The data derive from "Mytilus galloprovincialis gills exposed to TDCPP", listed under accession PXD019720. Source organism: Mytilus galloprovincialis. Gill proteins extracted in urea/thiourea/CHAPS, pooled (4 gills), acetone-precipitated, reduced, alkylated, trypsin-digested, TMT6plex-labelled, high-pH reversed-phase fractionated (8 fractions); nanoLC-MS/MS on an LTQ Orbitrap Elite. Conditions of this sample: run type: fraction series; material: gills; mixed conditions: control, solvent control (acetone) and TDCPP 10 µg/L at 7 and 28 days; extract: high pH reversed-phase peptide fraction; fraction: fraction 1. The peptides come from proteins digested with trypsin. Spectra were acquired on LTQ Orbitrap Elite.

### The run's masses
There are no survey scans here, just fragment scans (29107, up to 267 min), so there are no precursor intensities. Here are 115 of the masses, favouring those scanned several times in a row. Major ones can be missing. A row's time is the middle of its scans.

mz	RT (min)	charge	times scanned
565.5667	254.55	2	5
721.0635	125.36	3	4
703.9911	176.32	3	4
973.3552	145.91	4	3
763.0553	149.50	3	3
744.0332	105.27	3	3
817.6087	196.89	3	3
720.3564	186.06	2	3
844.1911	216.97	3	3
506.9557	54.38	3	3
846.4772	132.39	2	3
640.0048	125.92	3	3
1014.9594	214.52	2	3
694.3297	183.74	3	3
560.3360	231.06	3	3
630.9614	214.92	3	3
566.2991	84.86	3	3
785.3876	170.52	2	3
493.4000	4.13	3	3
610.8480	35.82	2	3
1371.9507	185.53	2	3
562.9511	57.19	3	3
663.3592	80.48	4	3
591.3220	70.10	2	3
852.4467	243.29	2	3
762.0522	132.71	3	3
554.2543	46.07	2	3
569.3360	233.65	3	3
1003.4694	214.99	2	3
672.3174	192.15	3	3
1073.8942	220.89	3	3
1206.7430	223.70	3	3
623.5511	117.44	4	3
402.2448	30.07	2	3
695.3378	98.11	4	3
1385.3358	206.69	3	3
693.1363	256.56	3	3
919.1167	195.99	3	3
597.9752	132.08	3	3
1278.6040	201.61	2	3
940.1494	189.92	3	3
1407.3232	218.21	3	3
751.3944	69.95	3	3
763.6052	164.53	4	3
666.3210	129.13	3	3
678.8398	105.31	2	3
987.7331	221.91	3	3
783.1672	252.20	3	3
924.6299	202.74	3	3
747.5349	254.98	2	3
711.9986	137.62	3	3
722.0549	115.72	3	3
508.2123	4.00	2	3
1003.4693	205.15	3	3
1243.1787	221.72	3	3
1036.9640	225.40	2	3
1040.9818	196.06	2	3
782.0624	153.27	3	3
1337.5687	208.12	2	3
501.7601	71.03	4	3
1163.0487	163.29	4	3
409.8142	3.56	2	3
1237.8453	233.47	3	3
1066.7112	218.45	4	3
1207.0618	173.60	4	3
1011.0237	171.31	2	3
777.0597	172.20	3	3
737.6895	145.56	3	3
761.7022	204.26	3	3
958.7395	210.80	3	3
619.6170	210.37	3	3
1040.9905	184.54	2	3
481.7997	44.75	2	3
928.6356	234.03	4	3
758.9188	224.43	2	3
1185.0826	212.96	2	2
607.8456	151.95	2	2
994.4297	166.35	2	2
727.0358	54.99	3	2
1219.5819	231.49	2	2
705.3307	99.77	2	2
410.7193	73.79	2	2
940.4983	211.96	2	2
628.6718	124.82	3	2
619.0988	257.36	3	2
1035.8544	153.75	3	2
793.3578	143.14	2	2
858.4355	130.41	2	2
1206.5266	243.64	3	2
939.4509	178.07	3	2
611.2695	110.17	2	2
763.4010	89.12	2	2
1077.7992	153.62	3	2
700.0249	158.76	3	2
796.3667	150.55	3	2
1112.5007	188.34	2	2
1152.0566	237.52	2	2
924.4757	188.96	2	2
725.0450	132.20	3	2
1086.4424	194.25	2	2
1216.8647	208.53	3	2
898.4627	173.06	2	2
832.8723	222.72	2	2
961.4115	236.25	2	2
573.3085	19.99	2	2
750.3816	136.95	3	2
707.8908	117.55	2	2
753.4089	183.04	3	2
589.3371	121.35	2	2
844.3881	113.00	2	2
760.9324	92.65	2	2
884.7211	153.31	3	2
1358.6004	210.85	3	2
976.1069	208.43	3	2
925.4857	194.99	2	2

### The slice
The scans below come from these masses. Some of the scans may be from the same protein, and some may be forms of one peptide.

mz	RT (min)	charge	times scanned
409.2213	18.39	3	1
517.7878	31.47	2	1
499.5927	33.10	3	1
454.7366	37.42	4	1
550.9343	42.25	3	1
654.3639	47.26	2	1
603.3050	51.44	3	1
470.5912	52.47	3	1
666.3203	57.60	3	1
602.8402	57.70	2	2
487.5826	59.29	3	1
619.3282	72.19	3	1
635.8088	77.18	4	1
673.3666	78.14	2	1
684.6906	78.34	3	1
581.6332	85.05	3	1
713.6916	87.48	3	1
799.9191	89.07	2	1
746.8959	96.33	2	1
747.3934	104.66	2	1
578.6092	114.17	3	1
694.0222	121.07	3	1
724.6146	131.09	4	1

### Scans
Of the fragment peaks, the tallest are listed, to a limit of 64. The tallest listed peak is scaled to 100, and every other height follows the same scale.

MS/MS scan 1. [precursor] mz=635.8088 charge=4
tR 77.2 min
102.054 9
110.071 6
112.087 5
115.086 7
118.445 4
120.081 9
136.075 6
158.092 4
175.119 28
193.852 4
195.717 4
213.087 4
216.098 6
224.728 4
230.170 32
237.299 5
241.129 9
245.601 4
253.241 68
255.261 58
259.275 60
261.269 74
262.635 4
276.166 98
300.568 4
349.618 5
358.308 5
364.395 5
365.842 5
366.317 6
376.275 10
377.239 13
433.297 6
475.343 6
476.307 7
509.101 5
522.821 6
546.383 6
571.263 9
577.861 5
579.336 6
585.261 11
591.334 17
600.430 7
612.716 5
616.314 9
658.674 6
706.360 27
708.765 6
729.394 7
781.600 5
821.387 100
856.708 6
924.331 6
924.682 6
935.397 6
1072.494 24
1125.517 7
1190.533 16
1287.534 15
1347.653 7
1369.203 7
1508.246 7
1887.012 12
Proposed peptide: (+229.16)-FVDDDTRDPDEEEK(+229.16)DTR
Certainty: high, 98%
Next best: n/a
Protein: WW domain-binding protein 11 (MGAL_10B027018, A0A8B6D1K9)
Labelled peaks:
ion	m/z
b(5)+	821.387
y(2)+	276.166
cleaved tag	230.170
y(1)+	175.119
b(4)+	706.360
b(3)+	591.334
b(1)+	377.239
E immonium	102.054
F immonium	120.081
b(2)+	476.307
y(9)+	1347.653
R-NH3 immonium	112.087
y(1)-NH3+	158.092

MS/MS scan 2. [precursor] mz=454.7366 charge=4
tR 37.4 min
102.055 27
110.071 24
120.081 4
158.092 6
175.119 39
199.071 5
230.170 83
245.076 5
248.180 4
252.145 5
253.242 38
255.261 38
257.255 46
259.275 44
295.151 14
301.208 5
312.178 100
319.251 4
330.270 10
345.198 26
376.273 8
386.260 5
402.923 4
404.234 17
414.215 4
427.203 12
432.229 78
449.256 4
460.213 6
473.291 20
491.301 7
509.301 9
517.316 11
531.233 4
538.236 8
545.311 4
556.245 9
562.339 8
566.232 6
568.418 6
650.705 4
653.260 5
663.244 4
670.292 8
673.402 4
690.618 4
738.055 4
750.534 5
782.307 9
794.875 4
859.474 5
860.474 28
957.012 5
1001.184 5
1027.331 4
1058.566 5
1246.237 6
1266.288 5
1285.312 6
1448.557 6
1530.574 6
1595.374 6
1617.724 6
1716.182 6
Proposed peptide: (+229.16)-DSIK(+229.16)DENEDHR
Certainty: high, 99%
Next best: n/a
Protein: glutamine--fructose-6-phosphate transaminase (isomerizing) (MGAL_10B021185, A0A8B6F0E5)
Labelled peaks:
ion	m/z
y(2)+	312.178
cleaved tag	230.170
b(2)+	432.229
y(1)+	175.119
E immonium	102.055
b(1)+	345.198
H immonium	110.071
int(K(+229.16)D)	473.291
a(2)+	404.234
y(2)-NH3+	295.151
y(3)+	427.203
a(3)+	517.316
y(6)-NH3+	782.307
y(4)+	556.245
b(5)++	509.301
y(4)-H2O+	538.236
y(5)+	670.292
y(1)-NH3+	158.092
int(DE)	245.076
y(5)-NH3+	653.260
b(3)+	545.311
b(2)-H2O+	414.215

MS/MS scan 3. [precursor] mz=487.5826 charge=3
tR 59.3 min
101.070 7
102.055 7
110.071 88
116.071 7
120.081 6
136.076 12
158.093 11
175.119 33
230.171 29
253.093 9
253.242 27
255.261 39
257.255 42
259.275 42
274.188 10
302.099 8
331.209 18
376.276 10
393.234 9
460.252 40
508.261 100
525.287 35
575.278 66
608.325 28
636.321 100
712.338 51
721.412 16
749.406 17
Proposed peptide: (+229.16)-YDQIHDEGVR
Certainty: high, 99%
Next best: n/a
Protein: Uncharacterized protein (MGAL_10B014188, A0A8B6GPX5)
Labelled peaks:
ion	m/z
b(3)+	636.321
b(2)+	508.261
H immonium	110.071
y(5)+	575.278
y(6)+	712.338
y(4)+	460.252
y(1)+	175.119
cleaved tag	230.171
a(3)+	608.325
y(3)+	331.209
b(4)+	749.406
a(4)+	721.412
Y immonium	136.076
y(1)-NH3+	158.093
y(2)+	274.188
b(1)+	393.234
int(HD)	253.093
int(DEG)	302.099
Q immonium	101.070
E immonium	102.055

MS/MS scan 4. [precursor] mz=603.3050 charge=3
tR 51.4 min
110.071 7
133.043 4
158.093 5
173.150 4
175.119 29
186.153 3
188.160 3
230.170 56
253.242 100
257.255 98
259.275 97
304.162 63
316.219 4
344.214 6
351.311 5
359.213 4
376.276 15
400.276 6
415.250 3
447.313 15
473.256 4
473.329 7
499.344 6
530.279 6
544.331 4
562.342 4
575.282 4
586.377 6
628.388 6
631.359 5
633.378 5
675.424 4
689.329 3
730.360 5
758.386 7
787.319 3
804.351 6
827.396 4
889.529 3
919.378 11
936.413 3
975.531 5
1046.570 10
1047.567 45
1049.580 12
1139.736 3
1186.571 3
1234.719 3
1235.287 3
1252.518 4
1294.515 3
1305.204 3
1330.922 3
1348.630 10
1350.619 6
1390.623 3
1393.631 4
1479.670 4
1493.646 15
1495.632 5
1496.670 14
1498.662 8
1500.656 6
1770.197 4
Proposed peptide: (+229.16)-NAC(+57.02)NDDK(+229.16)LDER
Certainty: high, 99%
Next best: n/a
Protein: Dynein heavy chain, axonemal (MGAL_10B088269, A0A8B6G7V9)
Labelled peaks:
ion	m/z
y(2)+	304.162
cleaved tag	230.170
y(1)+	175.119
b(6)+	919.378
b(1)+	344.214
b(5)+	804.351
y(1)-NH3+	158.093
C(cam) immonium	133.043
b(3)+	575.282
a(1)+	316.219
b(2)+	415.250
b(5)-NH3+	787.319
y(5)+	889.529
b(4)+	689.329

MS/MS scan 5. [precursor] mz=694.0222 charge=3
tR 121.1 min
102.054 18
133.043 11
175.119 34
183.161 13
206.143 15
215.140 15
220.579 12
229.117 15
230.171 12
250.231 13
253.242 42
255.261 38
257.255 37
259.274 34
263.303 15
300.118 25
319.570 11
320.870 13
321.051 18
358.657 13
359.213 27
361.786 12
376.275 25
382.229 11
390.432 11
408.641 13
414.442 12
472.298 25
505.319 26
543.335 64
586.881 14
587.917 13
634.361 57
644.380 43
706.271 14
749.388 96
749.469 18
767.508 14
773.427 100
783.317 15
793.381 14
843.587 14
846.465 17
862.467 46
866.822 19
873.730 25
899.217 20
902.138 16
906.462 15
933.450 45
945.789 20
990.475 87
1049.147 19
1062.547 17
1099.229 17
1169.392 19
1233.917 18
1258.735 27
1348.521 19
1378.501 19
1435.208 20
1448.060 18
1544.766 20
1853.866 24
Proposed peptide: (+229.16)-ELATEC(+57.02)GVELDEEK(+229.16)
Certainty: high, 99%
Next best: n/a
Protein: Dolichyl-diphosphooligosaccharide--protein glycosyltransferase 48 kDa subunit (MGAL_10B064846, A0A8B6EYM9)
Labelled peaks:
ion	m/z
b(5)+	773.427
y(4)+	749.388
b(7)+	990.475
b(3)+	543.335
y(3)+	634.361
y(5)+	862.467
b(6)+	933.450
b(4)+	644.380
b(1)+	359.213
y(2)+	505.319
y(1)+	376.275
b(2)+	472.298
E immonium	102.054
int(VE)	229.117
cleaved tag	230.171
C(cam) immonium	133.043

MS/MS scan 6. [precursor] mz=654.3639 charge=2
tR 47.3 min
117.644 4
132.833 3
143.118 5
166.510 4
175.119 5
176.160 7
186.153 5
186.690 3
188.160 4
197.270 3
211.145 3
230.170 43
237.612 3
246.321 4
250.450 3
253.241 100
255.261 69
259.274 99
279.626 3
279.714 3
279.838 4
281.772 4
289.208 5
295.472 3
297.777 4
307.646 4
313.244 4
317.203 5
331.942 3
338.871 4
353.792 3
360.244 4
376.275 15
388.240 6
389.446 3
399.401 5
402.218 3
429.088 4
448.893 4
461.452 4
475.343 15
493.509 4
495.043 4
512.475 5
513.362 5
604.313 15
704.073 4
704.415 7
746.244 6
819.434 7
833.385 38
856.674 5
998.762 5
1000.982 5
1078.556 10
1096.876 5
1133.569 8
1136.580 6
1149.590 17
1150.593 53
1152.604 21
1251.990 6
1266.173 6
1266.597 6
Proposed peptide: (+229.16)-SATDNDVK(+229.16)
Certainty: high, 98%
Next best: n/a
Protein: B box-type domain-containing protein (MGAL_10B069664, A0A8B6E723)
Labelled peaks:
ion	m/z
cleaved tag	230.170
b(6)+	833.385
b(4)+	604.313
y(1)+	376.275
y(2)+	475.343
y(4)+	704.415
y(5)+	819.434
b(2)+	388.240
a(1)+	289.208
b(1)+	317.203
a(2)+	360.244

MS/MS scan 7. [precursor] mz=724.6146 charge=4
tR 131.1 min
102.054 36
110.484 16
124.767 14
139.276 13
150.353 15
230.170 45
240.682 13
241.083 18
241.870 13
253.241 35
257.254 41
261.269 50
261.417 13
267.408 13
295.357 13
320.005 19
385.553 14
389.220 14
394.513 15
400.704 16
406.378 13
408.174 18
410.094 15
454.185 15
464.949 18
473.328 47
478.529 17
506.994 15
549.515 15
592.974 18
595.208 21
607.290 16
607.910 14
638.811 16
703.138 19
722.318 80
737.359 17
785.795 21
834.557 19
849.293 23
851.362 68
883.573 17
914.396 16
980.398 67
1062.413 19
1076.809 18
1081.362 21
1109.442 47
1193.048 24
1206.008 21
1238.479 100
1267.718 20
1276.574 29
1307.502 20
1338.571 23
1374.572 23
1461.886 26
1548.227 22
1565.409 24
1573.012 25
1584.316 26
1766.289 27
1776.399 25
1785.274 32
Proposed peptide: (+229.16)-DFDDEEEEVEEVDQQK(+229.16)PK(+229.16)
Certainty: fairly high, 90%
Next best: n/a
Protein: DNA endonuclease RBBP8 (MGAL_10B029839, A0A8B6EYW9)
Labelled peaks:
ion	m/z
b(8)+	1238.479
b(4)+	722.318
b(5)+	851.362
b(6)+	980.398
y(2)+	473.328
b(7)+	1109.442
cleaved tag	230.170
E immonium	102.054
b(3)+	607.290

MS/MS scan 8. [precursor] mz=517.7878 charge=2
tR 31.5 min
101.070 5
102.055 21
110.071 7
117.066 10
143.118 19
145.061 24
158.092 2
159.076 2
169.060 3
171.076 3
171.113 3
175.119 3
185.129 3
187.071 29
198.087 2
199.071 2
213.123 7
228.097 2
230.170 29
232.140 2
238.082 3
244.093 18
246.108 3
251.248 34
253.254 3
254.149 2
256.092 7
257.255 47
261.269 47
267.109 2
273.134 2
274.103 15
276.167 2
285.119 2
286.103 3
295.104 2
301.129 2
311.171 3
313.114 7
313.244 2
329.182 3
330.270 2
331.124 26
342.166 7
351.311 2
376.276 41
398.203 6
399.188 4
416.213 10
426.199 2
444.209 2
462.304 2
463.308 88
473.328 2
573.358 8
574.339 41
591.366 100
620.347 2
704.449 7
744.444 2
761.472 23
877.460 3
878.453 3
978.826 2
Proposed peptide: SGEGIQSK(+229.16)
Certainty: high, 99%
Next best: n/a
Protein: Uncharacterized protein (MGAL_10B005571, A0A8B6DK78)
Labelled peaks:
ion	m/z
y(3)+	591.366
y(2)+	463.308
y(1)+	376.276
y(3)-NH3+	574.339
cleaved tag	230.170
int(GE)	187.071
b(4)+	331.124
b(2)+	145.061
y(5)+	761.472
E immonium	102.055
int(GI-CO)	143.118
int(GEG)	244.093
b(3)+	274.103
a(2)+	117.066
a(5)+	416.213
y(3)-H2O+	573.358
y(4)+	704.449
b(4)-H2O+	313.114
b(3)-H2O+	256.092
Q immonium	101.070
int(GE-H2O)	169.060
a(3)+	246.108
int(IQS)	329.182
int(IQS-H2O)	311.171
int(GI)	171.113
y(5)-NH3+	744.444
b(5)+	444.209
int(GE-CO)	159.076
b(5)-H2O+	426.199

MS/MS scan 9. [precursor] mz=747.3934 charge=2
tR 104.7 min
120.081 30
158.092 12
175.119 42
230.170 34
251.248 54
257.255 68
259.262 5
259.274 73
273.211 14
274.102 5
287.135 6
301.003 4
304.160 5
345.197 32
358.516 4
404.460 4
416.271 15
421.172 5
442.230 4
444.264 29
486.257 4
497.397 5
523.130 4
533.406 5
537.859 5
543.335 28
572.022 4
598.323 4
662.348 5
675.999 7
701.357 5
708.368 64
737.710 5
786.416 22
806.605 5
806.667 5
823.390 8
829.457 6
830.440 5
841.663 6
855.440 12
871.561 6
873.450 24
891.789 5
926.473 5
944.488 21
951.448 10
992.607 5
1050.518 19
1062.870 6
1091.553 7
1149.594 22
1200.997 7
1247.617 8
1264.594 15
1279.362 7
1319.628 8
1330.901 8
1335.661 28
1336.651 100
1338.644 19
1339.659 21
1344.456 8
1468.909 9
Proposed peptide: (+229.16)-DVVQN(+0.98)SAFVER
Certainty: high, 99%
Next best: n/a
Protein: Heat shock protein 90 (hsp90-2, C0Z203)
Labelled peaks:
ion	m/z
y(6)+	708.368
y(1)+	175.119
cleaved tag	230.170
b(1)+	345.197
F immonium	120.081
b(2)+	444.264
b(3)+	543.335
b(6)+	873.450
b(5)+	786.416
y(10)+	1149.594
b(7)+	944.488
y(9)+	1050.518
a(2)+	416.271
b(6)-H2O+	855.440
y(1)-NH3+	158.092
y(8)+	951.448
y(7)+	823.390
b(8)+	1091.553
y(2)-NH3+	287.135
b(7)-H2O+	926.473
int(N(+0.98)SA)	274.102
y(2)+	304.160
int(N(+0.98)SAF)	421.172
int(VVQN(+0.98))	442.230

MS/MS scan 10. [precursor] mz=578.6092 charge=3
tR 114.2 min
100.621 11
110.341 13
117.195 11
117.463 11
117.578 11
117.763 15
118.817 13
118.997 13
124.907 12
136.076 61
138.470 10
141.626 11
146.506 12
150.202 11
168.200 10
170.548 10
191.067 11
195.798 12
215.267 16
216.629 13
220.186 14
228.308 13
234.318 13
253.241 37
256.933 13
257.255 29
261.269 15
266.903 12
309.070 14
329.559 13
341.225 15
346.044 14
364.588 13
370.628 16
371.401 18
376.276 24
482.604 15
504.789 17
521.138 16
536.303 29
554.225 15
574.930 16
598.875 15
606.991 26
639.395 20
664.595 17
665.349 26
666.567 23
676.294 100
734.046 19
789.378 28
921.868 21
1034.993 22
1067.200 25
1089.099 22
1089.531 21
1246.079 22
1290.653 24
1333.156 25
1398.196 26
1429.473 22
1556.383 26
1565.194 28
Proposed peptide: (+229.16)-ESDDIYDMC(+57.02)K(+229.16)
Certainty: fairly high, 90%
Next best: n/a
Protein: Uncharacterized protein (MGAL_10B006037, A0A8B6E3I9)
Labelled peaks:
ion	m/z
b(4)+	676.294
Y immonium	136.076
y(2)+	536.303
b(5)+	789.378
y(1)+	376.276

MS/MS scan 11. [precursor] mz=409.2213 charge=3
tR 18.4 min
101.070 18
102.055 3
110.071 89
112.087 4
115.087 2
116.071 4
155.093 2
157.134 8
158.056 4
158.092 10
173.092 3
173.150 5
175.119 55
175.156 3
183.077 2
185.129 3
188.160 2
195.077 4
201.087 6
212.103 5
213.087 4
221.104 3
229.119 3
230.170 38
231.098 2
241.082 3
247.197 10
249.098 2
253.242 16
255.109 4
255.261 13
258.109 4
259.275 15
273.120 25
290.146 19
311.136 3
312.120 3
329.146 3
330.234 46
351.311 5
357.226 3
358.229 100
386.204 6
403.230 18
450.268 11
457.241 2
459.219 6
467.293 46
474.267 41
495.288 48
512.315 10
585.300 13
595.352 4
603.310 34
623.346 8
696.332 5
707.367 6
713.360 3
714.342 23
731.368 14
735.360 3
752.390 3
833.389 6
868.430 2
Proposed peptide: (+229.16)-QHQEAIDR
Certainty: high, 99%
Next best: n/a
Protein: ATP synthase F1 subunit epsilon (MGAL_10B018204, A0A8B6EGJ2)
Labelled peaks:
ion	m/z
b(1)+	358.229
H immonium	110.071
y(1)+	175.119
b(2)+	495.288
a(2)+	467.293
a(1)+	330.234
y(4)+	474.267
cleaved tag	230.170
y(5)+	603.310
y(2)-NH3+	273.120
y(6)-NH3+	714.342
y(2)+	290.146
Q immonium	101.070
y(3)+	403.230
y(6)+	731.368
y(5)-H2O+	585.300
y(1)-NH3+	158.092
b(3)+	623.346
int(AI-CO)	157.134
int(EA)	201.087
y(3)-NH3+	386.204
R-NH3 immonium	112.087
a(3)+	595.352
int(QE)	258.109
int(QEA-H2O)	311.136
int(QEA)	329.146
b(4)+	752.390
E immonium	102.055
int(EA-CO)	173.092
y(6)-H2O+	713.360
b(4)-NH3+	735.360
int(ID)	229.119
int(AI)	185.129
y(4)-NH3+	457.241
y(7)+	868.430
int(EA-H2O)	183.077

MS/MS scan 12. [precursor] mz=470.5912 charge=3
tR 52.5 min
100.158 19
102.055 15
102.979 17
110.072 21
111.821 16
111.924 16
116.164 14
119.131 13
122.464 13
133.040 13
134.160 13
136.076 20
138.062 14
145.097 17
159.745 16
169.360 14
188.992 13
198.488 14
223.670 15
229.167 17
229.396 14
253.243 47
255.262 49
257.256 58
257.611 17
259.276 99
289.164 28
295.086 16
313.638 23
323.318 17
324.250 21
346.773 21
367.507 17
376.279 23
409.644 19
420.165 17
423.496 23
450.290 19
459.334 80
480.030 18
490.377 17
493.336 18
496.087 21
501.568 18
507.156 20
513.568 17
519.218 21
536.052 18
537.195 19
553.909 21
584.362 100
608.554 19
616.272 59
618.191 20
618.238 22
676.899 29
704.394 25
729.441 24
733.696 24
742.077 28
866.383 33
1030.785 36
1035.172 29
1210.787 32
Proposed peptide: unassigned

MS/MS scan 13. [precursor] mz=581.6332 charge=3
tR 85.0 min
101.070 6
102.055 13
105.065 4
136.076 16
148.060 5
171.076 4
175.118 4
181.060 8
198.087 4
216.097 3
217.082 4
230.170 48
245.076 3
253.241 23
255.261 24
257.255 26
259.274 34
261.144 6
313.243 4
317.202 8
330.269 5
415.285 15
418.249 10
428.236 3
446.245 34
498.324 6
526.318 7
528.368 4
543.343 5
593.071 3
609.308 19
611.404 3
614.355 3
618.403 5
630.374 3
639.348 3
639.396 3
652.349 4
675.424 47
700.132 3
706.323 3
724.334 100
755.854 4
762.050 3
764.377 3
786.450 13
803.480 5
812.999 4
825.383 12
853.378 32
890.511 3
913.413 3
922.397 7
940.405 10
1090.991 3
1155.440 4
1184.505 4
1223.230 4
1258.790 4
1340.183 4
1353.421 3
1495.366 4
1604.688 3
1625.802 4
Proposed peptide: (+229.16)-SEYDESQGK(+229.16)LE
Certainty: high, 99%
Next best: n/a
Protein: Uncharacterized protein (MGAL_10B024340, A0A8B6GD71)
Labelled peaks:
ion	m/z
b(4)+	724.334
cleaved tag	230.170
y(4)+	675.424
b(2)+	446.245
b(5)+	853.378
b(3)+	609.308
Y immonium	136.076
int(GK(+229.16))	415.285
E immonium	102.055
y(5)-NH3+	786.450
a(5)+	825.383
a(2)+	418.249
b(6)+	940.405
b(1)+	317.202
b(6)-H2O+	922.397
y(2)+	261.144
Q immonium	101.070
y(5)+	803.480
y(1)+	148.060
int(QGK(+229.16))	543.343
y(3)+	618.403
int(GK(+229.16)L)	528.368
int(SQ-H2O)	198.087
int(ES)	217.082
y(6)+	890.511
int(SQ)	216.097
b(4)-H2O+	706.323
int(SQGK(+229.16))	630.374
b(2)-H2O+	428.236
int(DE)	245.076

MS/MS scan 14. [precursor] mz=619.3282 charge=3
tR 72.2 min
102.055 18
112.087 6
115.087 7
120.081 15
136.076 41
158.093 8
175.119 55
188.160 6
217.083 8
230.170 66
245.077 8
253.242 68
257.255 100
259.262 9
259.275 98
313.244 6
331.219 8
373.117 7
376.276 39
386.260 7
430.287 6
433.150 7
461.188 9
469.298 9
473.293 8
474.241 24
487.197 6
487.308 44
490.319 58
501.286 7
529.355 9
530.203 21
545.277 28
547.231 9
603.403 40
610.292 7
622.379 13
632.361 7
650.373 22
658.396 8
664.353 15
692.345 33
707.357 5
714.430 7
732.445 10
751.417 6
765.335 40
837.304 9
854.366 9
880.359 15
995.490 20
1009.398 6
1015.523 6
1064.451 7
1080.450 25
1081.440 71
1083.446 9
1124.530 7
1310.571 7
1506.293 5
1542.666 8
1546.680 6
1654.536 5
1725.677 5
Proposed peptide: EK(+229.16)YTEDEELNK(+229.16)
Certainty: high, 99%
Next best: n/a
Protein: Heat shock protein 90 (hsp90-2, C0Z203)
Labelled peaks:
ion	m/z
cleaved tag	230.170
y(2)+	490.319
b(2)+	487.308
Y immonium	136.076
y(3)+	603.403
y(1)+	376.276
b(3)+	650.373
b(6)+	995.490
a(1)+	102.055
a(3)+	622.379
y(4)+	732.445
b(2)-H2O+	469.298
y(2)-NH3+	473.293
b(3)-H2O+	632.361
y(4)-H2O+	714.430
b(7)+	1124.530
b(4)+	751.417

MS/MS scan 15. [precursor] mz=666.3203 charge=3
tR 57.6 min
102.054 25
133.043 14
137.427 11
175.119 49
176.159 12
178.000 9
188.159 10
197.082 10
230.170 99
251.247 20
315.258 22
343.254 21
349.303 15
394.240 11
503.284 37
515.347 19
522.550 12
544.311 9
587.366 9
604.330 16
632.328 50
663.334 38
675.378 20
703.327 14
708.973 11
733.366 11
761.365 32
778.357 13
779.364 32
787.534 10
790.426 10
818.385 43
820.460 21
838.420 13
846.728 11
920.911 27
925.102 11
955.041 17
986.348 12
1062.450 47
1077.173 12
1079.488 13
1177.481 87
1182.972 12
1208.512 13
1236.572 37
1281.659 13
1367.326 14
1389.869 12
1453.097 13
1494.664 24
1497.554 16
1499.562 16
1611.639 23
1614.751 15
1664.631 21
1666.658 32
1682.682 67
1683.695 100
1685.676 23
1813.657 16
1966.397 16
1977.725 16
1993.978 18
Proposed peptide: (+229.16)-LC(+57.02)EEGEDDQC(+57.02)K(+229.16)R
Certainty: high, 99%
Next best: n/a
Protein: Uncharacterized protein (MGAL_10B037996, A0A8B6BYY3)
Labelled peaks:
ion	m/z
cleaved tag	230.170
b(8)+	1177.481
b(3)+	632.328
y(1)+	175.119
b(7)+	1062.450
b(5)+	818.385
y(8)+	1236.572
b(2)+	503.284
b(4)+	761.365
E immonium	102.054
y(10)+	1494.664
a(1)+	315.258
y(4)+	820.460
b(1)+	343.254
y(3)-NH3+	675.378
y(2)-NH3+	515.347
a(3)+	604.330
C(cam) immonium	133.043
a(4)+	733.366

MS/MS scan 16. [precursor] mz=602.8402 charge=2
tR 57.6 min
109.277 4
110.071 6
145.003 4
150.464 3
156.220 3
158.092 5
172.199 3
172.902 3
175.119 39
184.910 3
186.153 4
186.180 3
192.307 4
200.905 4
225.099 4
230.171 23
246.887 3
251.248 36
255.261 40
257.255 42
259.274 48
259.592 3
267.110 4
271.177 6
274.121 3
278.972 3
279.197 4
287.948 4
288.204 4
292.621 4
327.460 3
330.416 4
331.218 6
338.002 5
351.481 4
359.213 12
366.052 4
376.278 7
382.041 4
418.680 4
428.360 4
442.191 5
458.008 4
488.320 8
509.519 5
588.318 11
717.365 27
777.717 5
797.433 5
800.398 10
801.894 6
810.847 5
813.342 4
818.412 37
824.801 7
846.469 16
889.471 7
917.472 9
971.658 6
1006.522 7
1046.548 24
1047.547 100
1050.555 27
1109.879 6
Proposed peptide: (+229.16)-ETQETVLR
Certainty: fairly high, 95%
Next best: n/a
Protein: Titin (MGAL_10B059352, A0A8B6G036)
Labelled peaks:
ion	m/z
y(1)+	175.119
b(5)+	818.412
b(4)+	717.365
cleaved tag	230.171
y(7)+	846.469
b(1)+	359.213
b(3)+	588.318
b(5)-H2O+	800.398
b(6)+	917.472
y(4)+	488.320
y(2)-NH3+	271.177
a(1)+	331.218
y(1)-NH3+	158.092
y(2)+	288.204

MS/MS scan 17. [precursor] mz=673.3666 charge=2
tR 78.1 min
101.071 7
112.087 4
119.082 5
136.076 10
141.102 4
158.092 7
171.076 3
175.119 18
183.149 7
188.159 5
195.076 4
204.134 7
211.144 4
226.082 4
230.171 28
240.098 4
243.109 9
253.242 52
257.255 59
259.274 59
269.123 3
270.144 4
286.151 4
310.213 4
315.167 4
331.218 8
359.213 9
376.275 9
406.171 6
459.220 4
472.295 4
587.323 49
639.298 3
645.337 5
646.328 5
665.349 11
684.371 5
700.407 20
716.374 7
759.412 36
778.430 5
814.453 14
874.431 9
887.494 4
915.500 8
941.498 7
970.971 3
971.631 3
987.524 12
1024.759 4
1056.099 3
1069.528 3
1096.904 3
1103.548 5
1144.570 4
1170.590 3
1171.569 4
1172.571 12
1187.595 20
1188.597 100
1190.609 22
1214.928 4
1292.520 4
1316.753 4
Proposed peptide: (+229.16)-ELDINTQQR
Certainty: fairly high, 95%
Next best: n/a
Protein: mitogen-activated protein kinase kinase (MGAL_10B007939, A0A8B6CWY2)
Labelled peaks:
ion	m/z
b(3)+	587.323
y(6)+	759.412
cleaved tag	230.171
b(4)+	700.407
y(1)+	175.119
b(5)+	814.453
y(8)+	987.524
b(1)+	359.213
y(7)+	874.431
a(1)+	331.218
b(6)+	915.500
Q immonium	101.071
y(1)-NH3+	158.092
y(5)+	646.328
y(2)-NH3+	286.151
b(2)+	472.295
R-NH3 immonium	112.087

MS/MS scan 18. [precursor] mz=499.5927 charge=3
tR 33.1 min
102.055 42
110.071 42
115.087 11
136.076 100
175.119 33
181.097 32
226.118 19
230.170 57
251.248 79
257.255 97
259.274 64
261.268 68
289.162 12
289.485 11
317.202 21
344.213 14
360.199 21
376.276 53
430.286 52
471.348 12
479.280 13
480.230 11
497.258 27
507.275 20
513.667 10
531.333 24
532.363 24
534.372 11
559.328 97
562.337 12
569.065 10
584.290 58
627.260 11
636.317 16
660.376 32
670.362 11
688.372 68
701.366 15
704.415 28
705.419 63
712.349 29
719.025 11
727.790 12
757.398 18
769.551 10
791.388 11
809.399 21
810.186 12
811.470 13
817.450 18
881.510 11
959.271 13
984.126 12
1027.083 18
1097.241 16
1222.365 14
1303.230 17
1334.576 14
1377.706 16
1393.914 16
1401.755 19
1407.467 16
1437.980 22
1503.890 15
Proposed peptide: (+229.16)-SLEEPQSHANR
Certainty: high, 99%
Next best: n/a
Protein: Heat shock protein 90 (hsp90-2, C0Z203)
Labelled peaks:
ion	m/z
b(3)+	559.328
b(4)+	688.372
y(5)+	584.290
cleaved tag	230.170
b(2)+	430.286
H immonium	110.071
E immonium	102.055
y(1)+	175.119
a(4)+	660.376
y(6)+	712.349
y(4)+	497.258
a(3)+	531.333
b(1)+	317.202
y(7)+	809.399
y(3)+	360.199
y(2)+	289.162
y(4)-NH3+	480.230
y(7)-H2O+	791.388
b(4)-H2O+	670.362

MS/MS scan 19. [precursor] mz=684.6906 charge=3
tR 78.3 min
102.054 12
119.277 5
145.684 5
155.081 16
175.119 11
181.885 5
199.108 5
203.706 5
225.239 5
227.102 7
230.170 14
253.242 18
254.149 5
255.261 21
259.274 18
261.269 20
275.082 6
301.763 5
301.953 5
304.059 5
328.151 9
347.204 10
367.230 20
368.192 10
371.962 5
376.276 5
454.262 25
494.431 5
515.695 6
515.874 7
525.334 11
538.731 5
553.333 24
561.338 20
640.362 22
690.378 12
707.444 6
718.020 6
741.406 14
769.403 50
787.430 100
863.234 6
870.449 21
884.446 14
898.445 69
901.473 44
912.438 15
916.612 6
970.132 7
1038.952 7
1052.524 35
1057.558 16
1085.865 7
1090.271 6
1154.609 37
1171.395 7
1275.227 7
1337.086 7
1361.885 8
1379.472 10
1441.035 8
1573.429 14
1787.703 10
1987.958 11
Proposed peptide: (+229.16)-HSVSEEPGVNPETIATR
Certainty: high, 99%
Next best: n/a
Protein: Protein phosphatase inhibitor 2 (MGAL_10B050903, A0A8B6HFA5)
Labelled peaks:
ion	m/z
y(7)+	787.430
b(6)+	898.445
b(5)+	769.403
y(8)+	901.473
y(11)+	1154.609
b(8)+	1052.524
b(2)+	454.262
b(3)+	553.333
b(4)+	640.362
a(6)+	870.449
b(1)+	367.230
y(5)+	561.338
y(10)+	1057.558
int(PG)	155.081
y(8)-NH3+	884.446
a(5)+	741.406
cleaved tag	230.170
E immonium	102.054
y(6)+	690.378
y(1)+	175.119
a(3)+	525.334
int(PGVN)	368.192
y(3)+	347.204
int(PET)	328.151
int(EP)	227.102
int(PGV)	254.149
int(EP-CO)	199.108

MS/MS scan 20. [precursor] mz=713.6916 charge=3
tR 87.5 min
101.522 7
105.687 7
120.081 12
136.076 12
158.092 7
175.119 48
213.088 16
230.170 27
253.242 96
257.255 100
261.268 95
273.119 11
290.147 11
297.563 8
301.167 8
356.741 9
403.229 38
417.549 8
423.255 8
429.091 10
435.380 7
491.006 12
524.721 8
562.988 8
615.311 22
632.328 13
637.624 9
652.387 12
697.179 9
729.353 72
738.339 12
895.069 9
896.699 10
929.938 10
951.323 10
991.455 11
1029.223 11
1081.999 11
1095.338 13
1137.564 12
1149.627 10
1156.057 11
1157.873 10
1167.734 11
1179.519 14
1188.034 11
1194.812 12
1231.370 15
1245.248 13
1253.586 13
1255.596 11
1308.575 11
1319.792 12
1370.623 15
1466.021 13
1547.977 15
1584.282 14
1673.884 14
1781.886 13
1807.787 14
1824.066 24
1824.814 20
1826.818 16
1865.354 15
Proposed peptide: (+229.16)-DK(+229.16)EESTFDNPDIDR
Certainty: high, 99%
Next best: n/a
Protein: Prominin 1 (MGAL_10B018704, A0A8B6E6V6)
Labelled peaks:
ion	m/z
y(6)+	729.353
y(1)+	175.119
y(3)+	403.229
cleaved tag	230.170
y(5)+	615.311
y(10)+	1179.519
F immonium	120.081
y(11)+	1308.575
y(8)+	991.455
y(2)+	290.147
y(2)-NH3+	273.119
y(1)-NH3+	158.092

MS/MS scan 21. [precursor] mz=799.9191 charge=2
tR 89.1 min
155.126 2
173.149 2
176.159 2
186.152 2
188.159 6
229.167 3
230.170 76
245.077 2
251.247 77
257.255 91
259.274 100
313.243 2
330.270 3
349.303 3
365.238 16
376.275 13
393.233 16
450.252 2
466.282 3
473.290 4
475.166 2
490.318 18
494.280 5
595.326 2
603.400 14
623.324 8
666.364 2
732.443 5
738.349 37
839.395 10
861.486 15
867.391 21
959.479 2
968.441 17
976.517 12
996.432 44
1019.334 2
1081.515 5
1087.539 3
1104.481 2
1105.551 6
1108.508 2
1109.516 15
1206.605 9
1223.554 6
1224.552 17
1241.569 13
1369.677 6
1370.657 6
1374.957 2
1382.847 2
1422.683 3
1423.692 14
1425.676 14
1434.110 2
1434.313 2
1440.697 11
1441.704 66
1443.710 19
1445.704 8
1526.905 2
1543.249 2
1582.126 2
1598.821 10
Relative to scan 14, the neutral mass is about 257.14 Da lighter. Recurring here: that scan's y(1)+, y(2)+, y(3)+ and y(4)+. Shifted by that mass: scan 14's b(3)+ to 393.233 (b(1)+ here), b(4)+ to 494.280 (b(2)+ here), b(6)+ to 738.349 (b(4)+ here), b(7)+ to 867.391 (b(5)+ here).
Proposed peptide: (+229.16)-YTEDEELNK(+229.16)
Certainty: high, 99%
Next best: n/a
Protein: Heat shock protein 90 (hsp90-2, C0Z203)
Labelled peaks:
ion	m/z
cleaved tag	230.170
b(6)+	996.432
b(4)+	738.349
b(5)+	867.391
y(2)+	490.318
a(6)+	968.441
b(1)+	393.233
a(1)+	365.238
b(7)+	1109.516
y(5)+	861.486
y(3)+	603.400
y(1)+	376.275
y(6)+	976.517
precursor+	1598.821
a(5)+	839.395
y(8)+	1206.605
b(3)+	623.324
y(7)+	1105.551
b(8)+	1223.554
b(2)+	494.280
y(4)+	732.443
y(2)-NH3+	473.290
y(7)-H2O+	1087.539
a(2)+	466.282
a(3)+	595.326
int(TEDE)	475.166
y(6)-NH3+	959.479

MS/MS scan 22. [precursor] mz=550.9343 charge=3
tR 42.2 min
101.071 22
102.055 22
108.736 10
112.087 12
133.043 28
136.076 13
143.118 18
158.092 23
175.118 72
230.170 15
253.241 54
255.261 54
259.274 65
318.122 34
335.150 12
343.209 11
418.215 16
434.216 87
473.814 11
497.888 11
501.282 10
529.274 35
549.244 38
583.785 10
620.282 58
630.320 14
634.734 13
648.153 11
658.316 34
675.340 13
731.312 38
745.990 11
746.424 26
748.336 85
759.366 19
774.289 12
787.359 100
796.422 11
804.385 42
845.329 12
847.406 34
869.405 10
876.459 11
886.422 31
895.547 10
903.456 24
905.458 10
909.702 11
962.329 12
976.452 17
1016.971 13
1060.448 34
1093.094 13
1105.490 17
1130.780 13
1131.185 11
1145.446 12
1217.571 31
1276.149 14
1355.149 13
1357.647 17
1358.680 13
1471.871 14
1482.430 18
Proposed peptide: (+229.16)-RC(+57.02)EEVQADVC(+57.02)R
Certainty: high, 99%
Next best: n/a
Protein: U2-associated protein SR140 (MGAL_10B030996, A0A8B6BK12)
Labelled peaks:
ion	m/z
b(4)-NH3+	787.359
y(3)+	434.216
y(6)+	748.336
y(1)+	175.118
y(5)+	620.282
b(4)+	804.385
y(6)-NH3+	731.312
y(4)+	549.244
b(2)-NH3+	529.274
y(7)+	847.406
y(2)-NH3+	318.122
b(3)-NH3+	658.316
b(8)+	1217.571
b(5)-NH3+	886.422
C(cam) immonium	133.043
b(5)+	903.456
y(1)-NH3+	158.092
Q immonium	101.071
E immonium	102.055
y(9)+	1105.490
y(8)+	976.452
cleaved tag	230.170
b(3)+	675.340
y(2)+	335.150
R-NH3 immonium	112.087

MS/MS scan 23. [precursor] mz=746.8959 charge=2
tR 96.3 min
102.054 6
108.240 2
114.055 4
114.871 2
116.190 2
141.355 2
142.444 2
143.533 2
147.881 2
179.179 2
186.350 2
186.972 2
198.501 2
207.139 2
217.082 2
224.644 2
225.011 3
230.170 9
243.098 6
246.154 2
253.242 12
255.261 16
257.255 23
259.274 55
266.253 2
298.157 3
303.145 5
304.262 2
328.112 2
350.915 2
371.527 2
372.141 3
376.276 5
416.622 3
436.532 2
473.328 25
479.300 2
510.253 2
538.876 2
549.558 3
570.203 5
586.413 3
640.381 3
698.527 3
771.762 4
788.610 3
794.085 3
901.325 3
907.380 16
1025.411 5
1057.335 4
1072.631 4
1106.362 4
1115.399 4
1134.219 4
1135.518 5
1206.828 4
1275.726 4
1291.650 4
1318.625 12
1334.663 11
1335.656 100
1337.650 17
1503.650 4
Proposed peptide: (+42.01)-AEESEYRIPK(+229.16)
Certainty: fairly high, 90%
Next best: n/a
Protein: CS domain-containing protein (MGAL_10B004793, A0A8B6DIV7)
Labelled peaks:
ion	m/z
y(2)+	473.328
b(7)+	907.380
cleaved tag	230.170
b(2)+	243.098
E immonium	102.054
b(5)-H2O+	570.203
y(1)+	376.276
b(1)+	114.055
b(3)+	372.141
y(3)+	586.413

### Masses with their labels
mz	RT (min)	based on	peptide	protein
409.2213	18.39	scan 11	(+229.16)-QHQEAIDR	ATP synthase F1 subunit epsilon (A0A8B6EGJ2)
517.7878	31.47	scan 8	SGEGIQSK(+229.16)	Uncharacterized protein (A0A8B6DK78)
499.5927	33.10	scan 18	(+229.16)-SLEEPQSHANR	hsp90-2
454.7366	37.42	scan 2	(+229.16)-DSIK(+229.16)DENEDHR	glutamine--fructose-6-phosphate transaminase (isomerizing) (A0A8B6F0E5)
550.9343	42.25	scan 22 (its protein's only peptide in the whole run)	(+229.16)-RC(+57.02)EEVQADVC(+57.02)R	U2-associated protein SR140 (A0A8B6BK12) (rests on one peptide)
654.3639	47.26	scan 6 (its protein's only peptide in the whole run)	(+229.16)-SATDNDVK(+229.16)	B box-type domain-containing protein (A0A8B6E723) (rests on one peptide)
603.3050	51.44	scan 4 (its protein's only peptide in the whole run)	(+229.16)-NAC(+57.02)NDDK(+229.16)LDER	Dynein heavy chain, axonemal (A0A8B6G7V9) (rests on one peptide)
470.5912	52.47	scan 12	unlabelled	-
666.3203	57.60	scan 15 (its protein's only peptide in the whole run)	(+229.16)-LC(+57.02)EEGEDDQC(+57.02)K(+229.16)R	Uncharacterized protein (A0A8B6BYY3) (rests on one peptide)
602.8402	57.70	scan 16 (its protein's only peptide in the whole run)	(+229.16)-ETQETVLR	Titin (A0A8B6G036) (rests on one peptide)
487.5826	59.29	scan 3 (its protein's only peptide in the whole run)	(+229.16)-YDQIHDEGVR	Uncharacterized protein (A0A8B6GPX5) (rests on one peptide)
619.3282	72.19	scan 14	EK(+229.16)YTEDEELNK(+229.16)	hsp90-2
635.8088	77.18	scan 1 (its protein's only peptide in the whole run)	(+229.16)-FVDDDTRDPDEEEK(+229.16)DTR	WW domain-binding protein 11 (A0A8B6D1K9) (rests on one peptide)
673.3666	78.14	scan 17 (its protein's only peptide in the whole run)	(+229.16)-ELDINTQQR	mitogen-activated protein kinase kinase (A0A8B6CWY2) (rests on one peptide)
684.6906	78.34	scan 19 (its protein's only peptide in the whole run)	(+229.16)-HSVSEEPGVNPETIATR	Protein phosphatase inhibitor 2 (A0A8B6HFA5) (rests on one peptide)
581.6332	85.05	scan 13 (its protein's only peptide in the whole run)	(+229.16)-SEYDESQGK(+229.16)LE	Uncharacterized protein (A0A8B6GD71) (rests on one peptide)
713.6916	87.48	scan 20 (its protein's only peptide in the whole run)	(+229.16)-DK(+229.16)EESTFDNPDIDR	Prominin 1 (A0A8B6E6V6) (rests on one peptide)
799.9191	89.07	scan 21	(+229.16)-YTEDEELNK(+229.16)	hsp90-2
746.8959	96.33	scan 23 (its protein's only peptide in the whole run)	(+42.01)-AEESEYRIPK(+229.16)	CS domain-containing protein (A0A8B6DIV7) (rests on one peptide)
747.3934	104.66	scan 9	(+229.16)-DVVQN(+0.98)SAFVER	hsp90-2
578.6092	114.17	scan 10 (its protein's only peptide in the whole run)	(+229.16)-ESDDIYDMC(+57.02)K(+229.16)	Uncharacterized protein (A0A8B6E3I9) (rests on one peptide)
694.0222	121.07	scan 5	(+229.16)-ELATEC(+57.02)GVELDEEK(+229.16)	Dolichyl-diphosphooligosaccharide--protein glycosyltransferase 48 kDa subunit (A0A8B6EYM9)
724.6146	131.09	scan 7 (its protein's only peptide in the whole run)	(+229.16)-DFDDEEEEVEEVDQQK(+229.16)PK(+229.16)	DNA endonuclease RBBP8 (A0A8B6EYW9) (rests on one peptide)

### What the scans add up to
- Scans 9, 14, 18 and 21: 4 peptides of Heat shock protein 90 (hsp90-2, C0Z203). These scans cover residues 274-284, 492-502 and 669-679 of its 722 residues.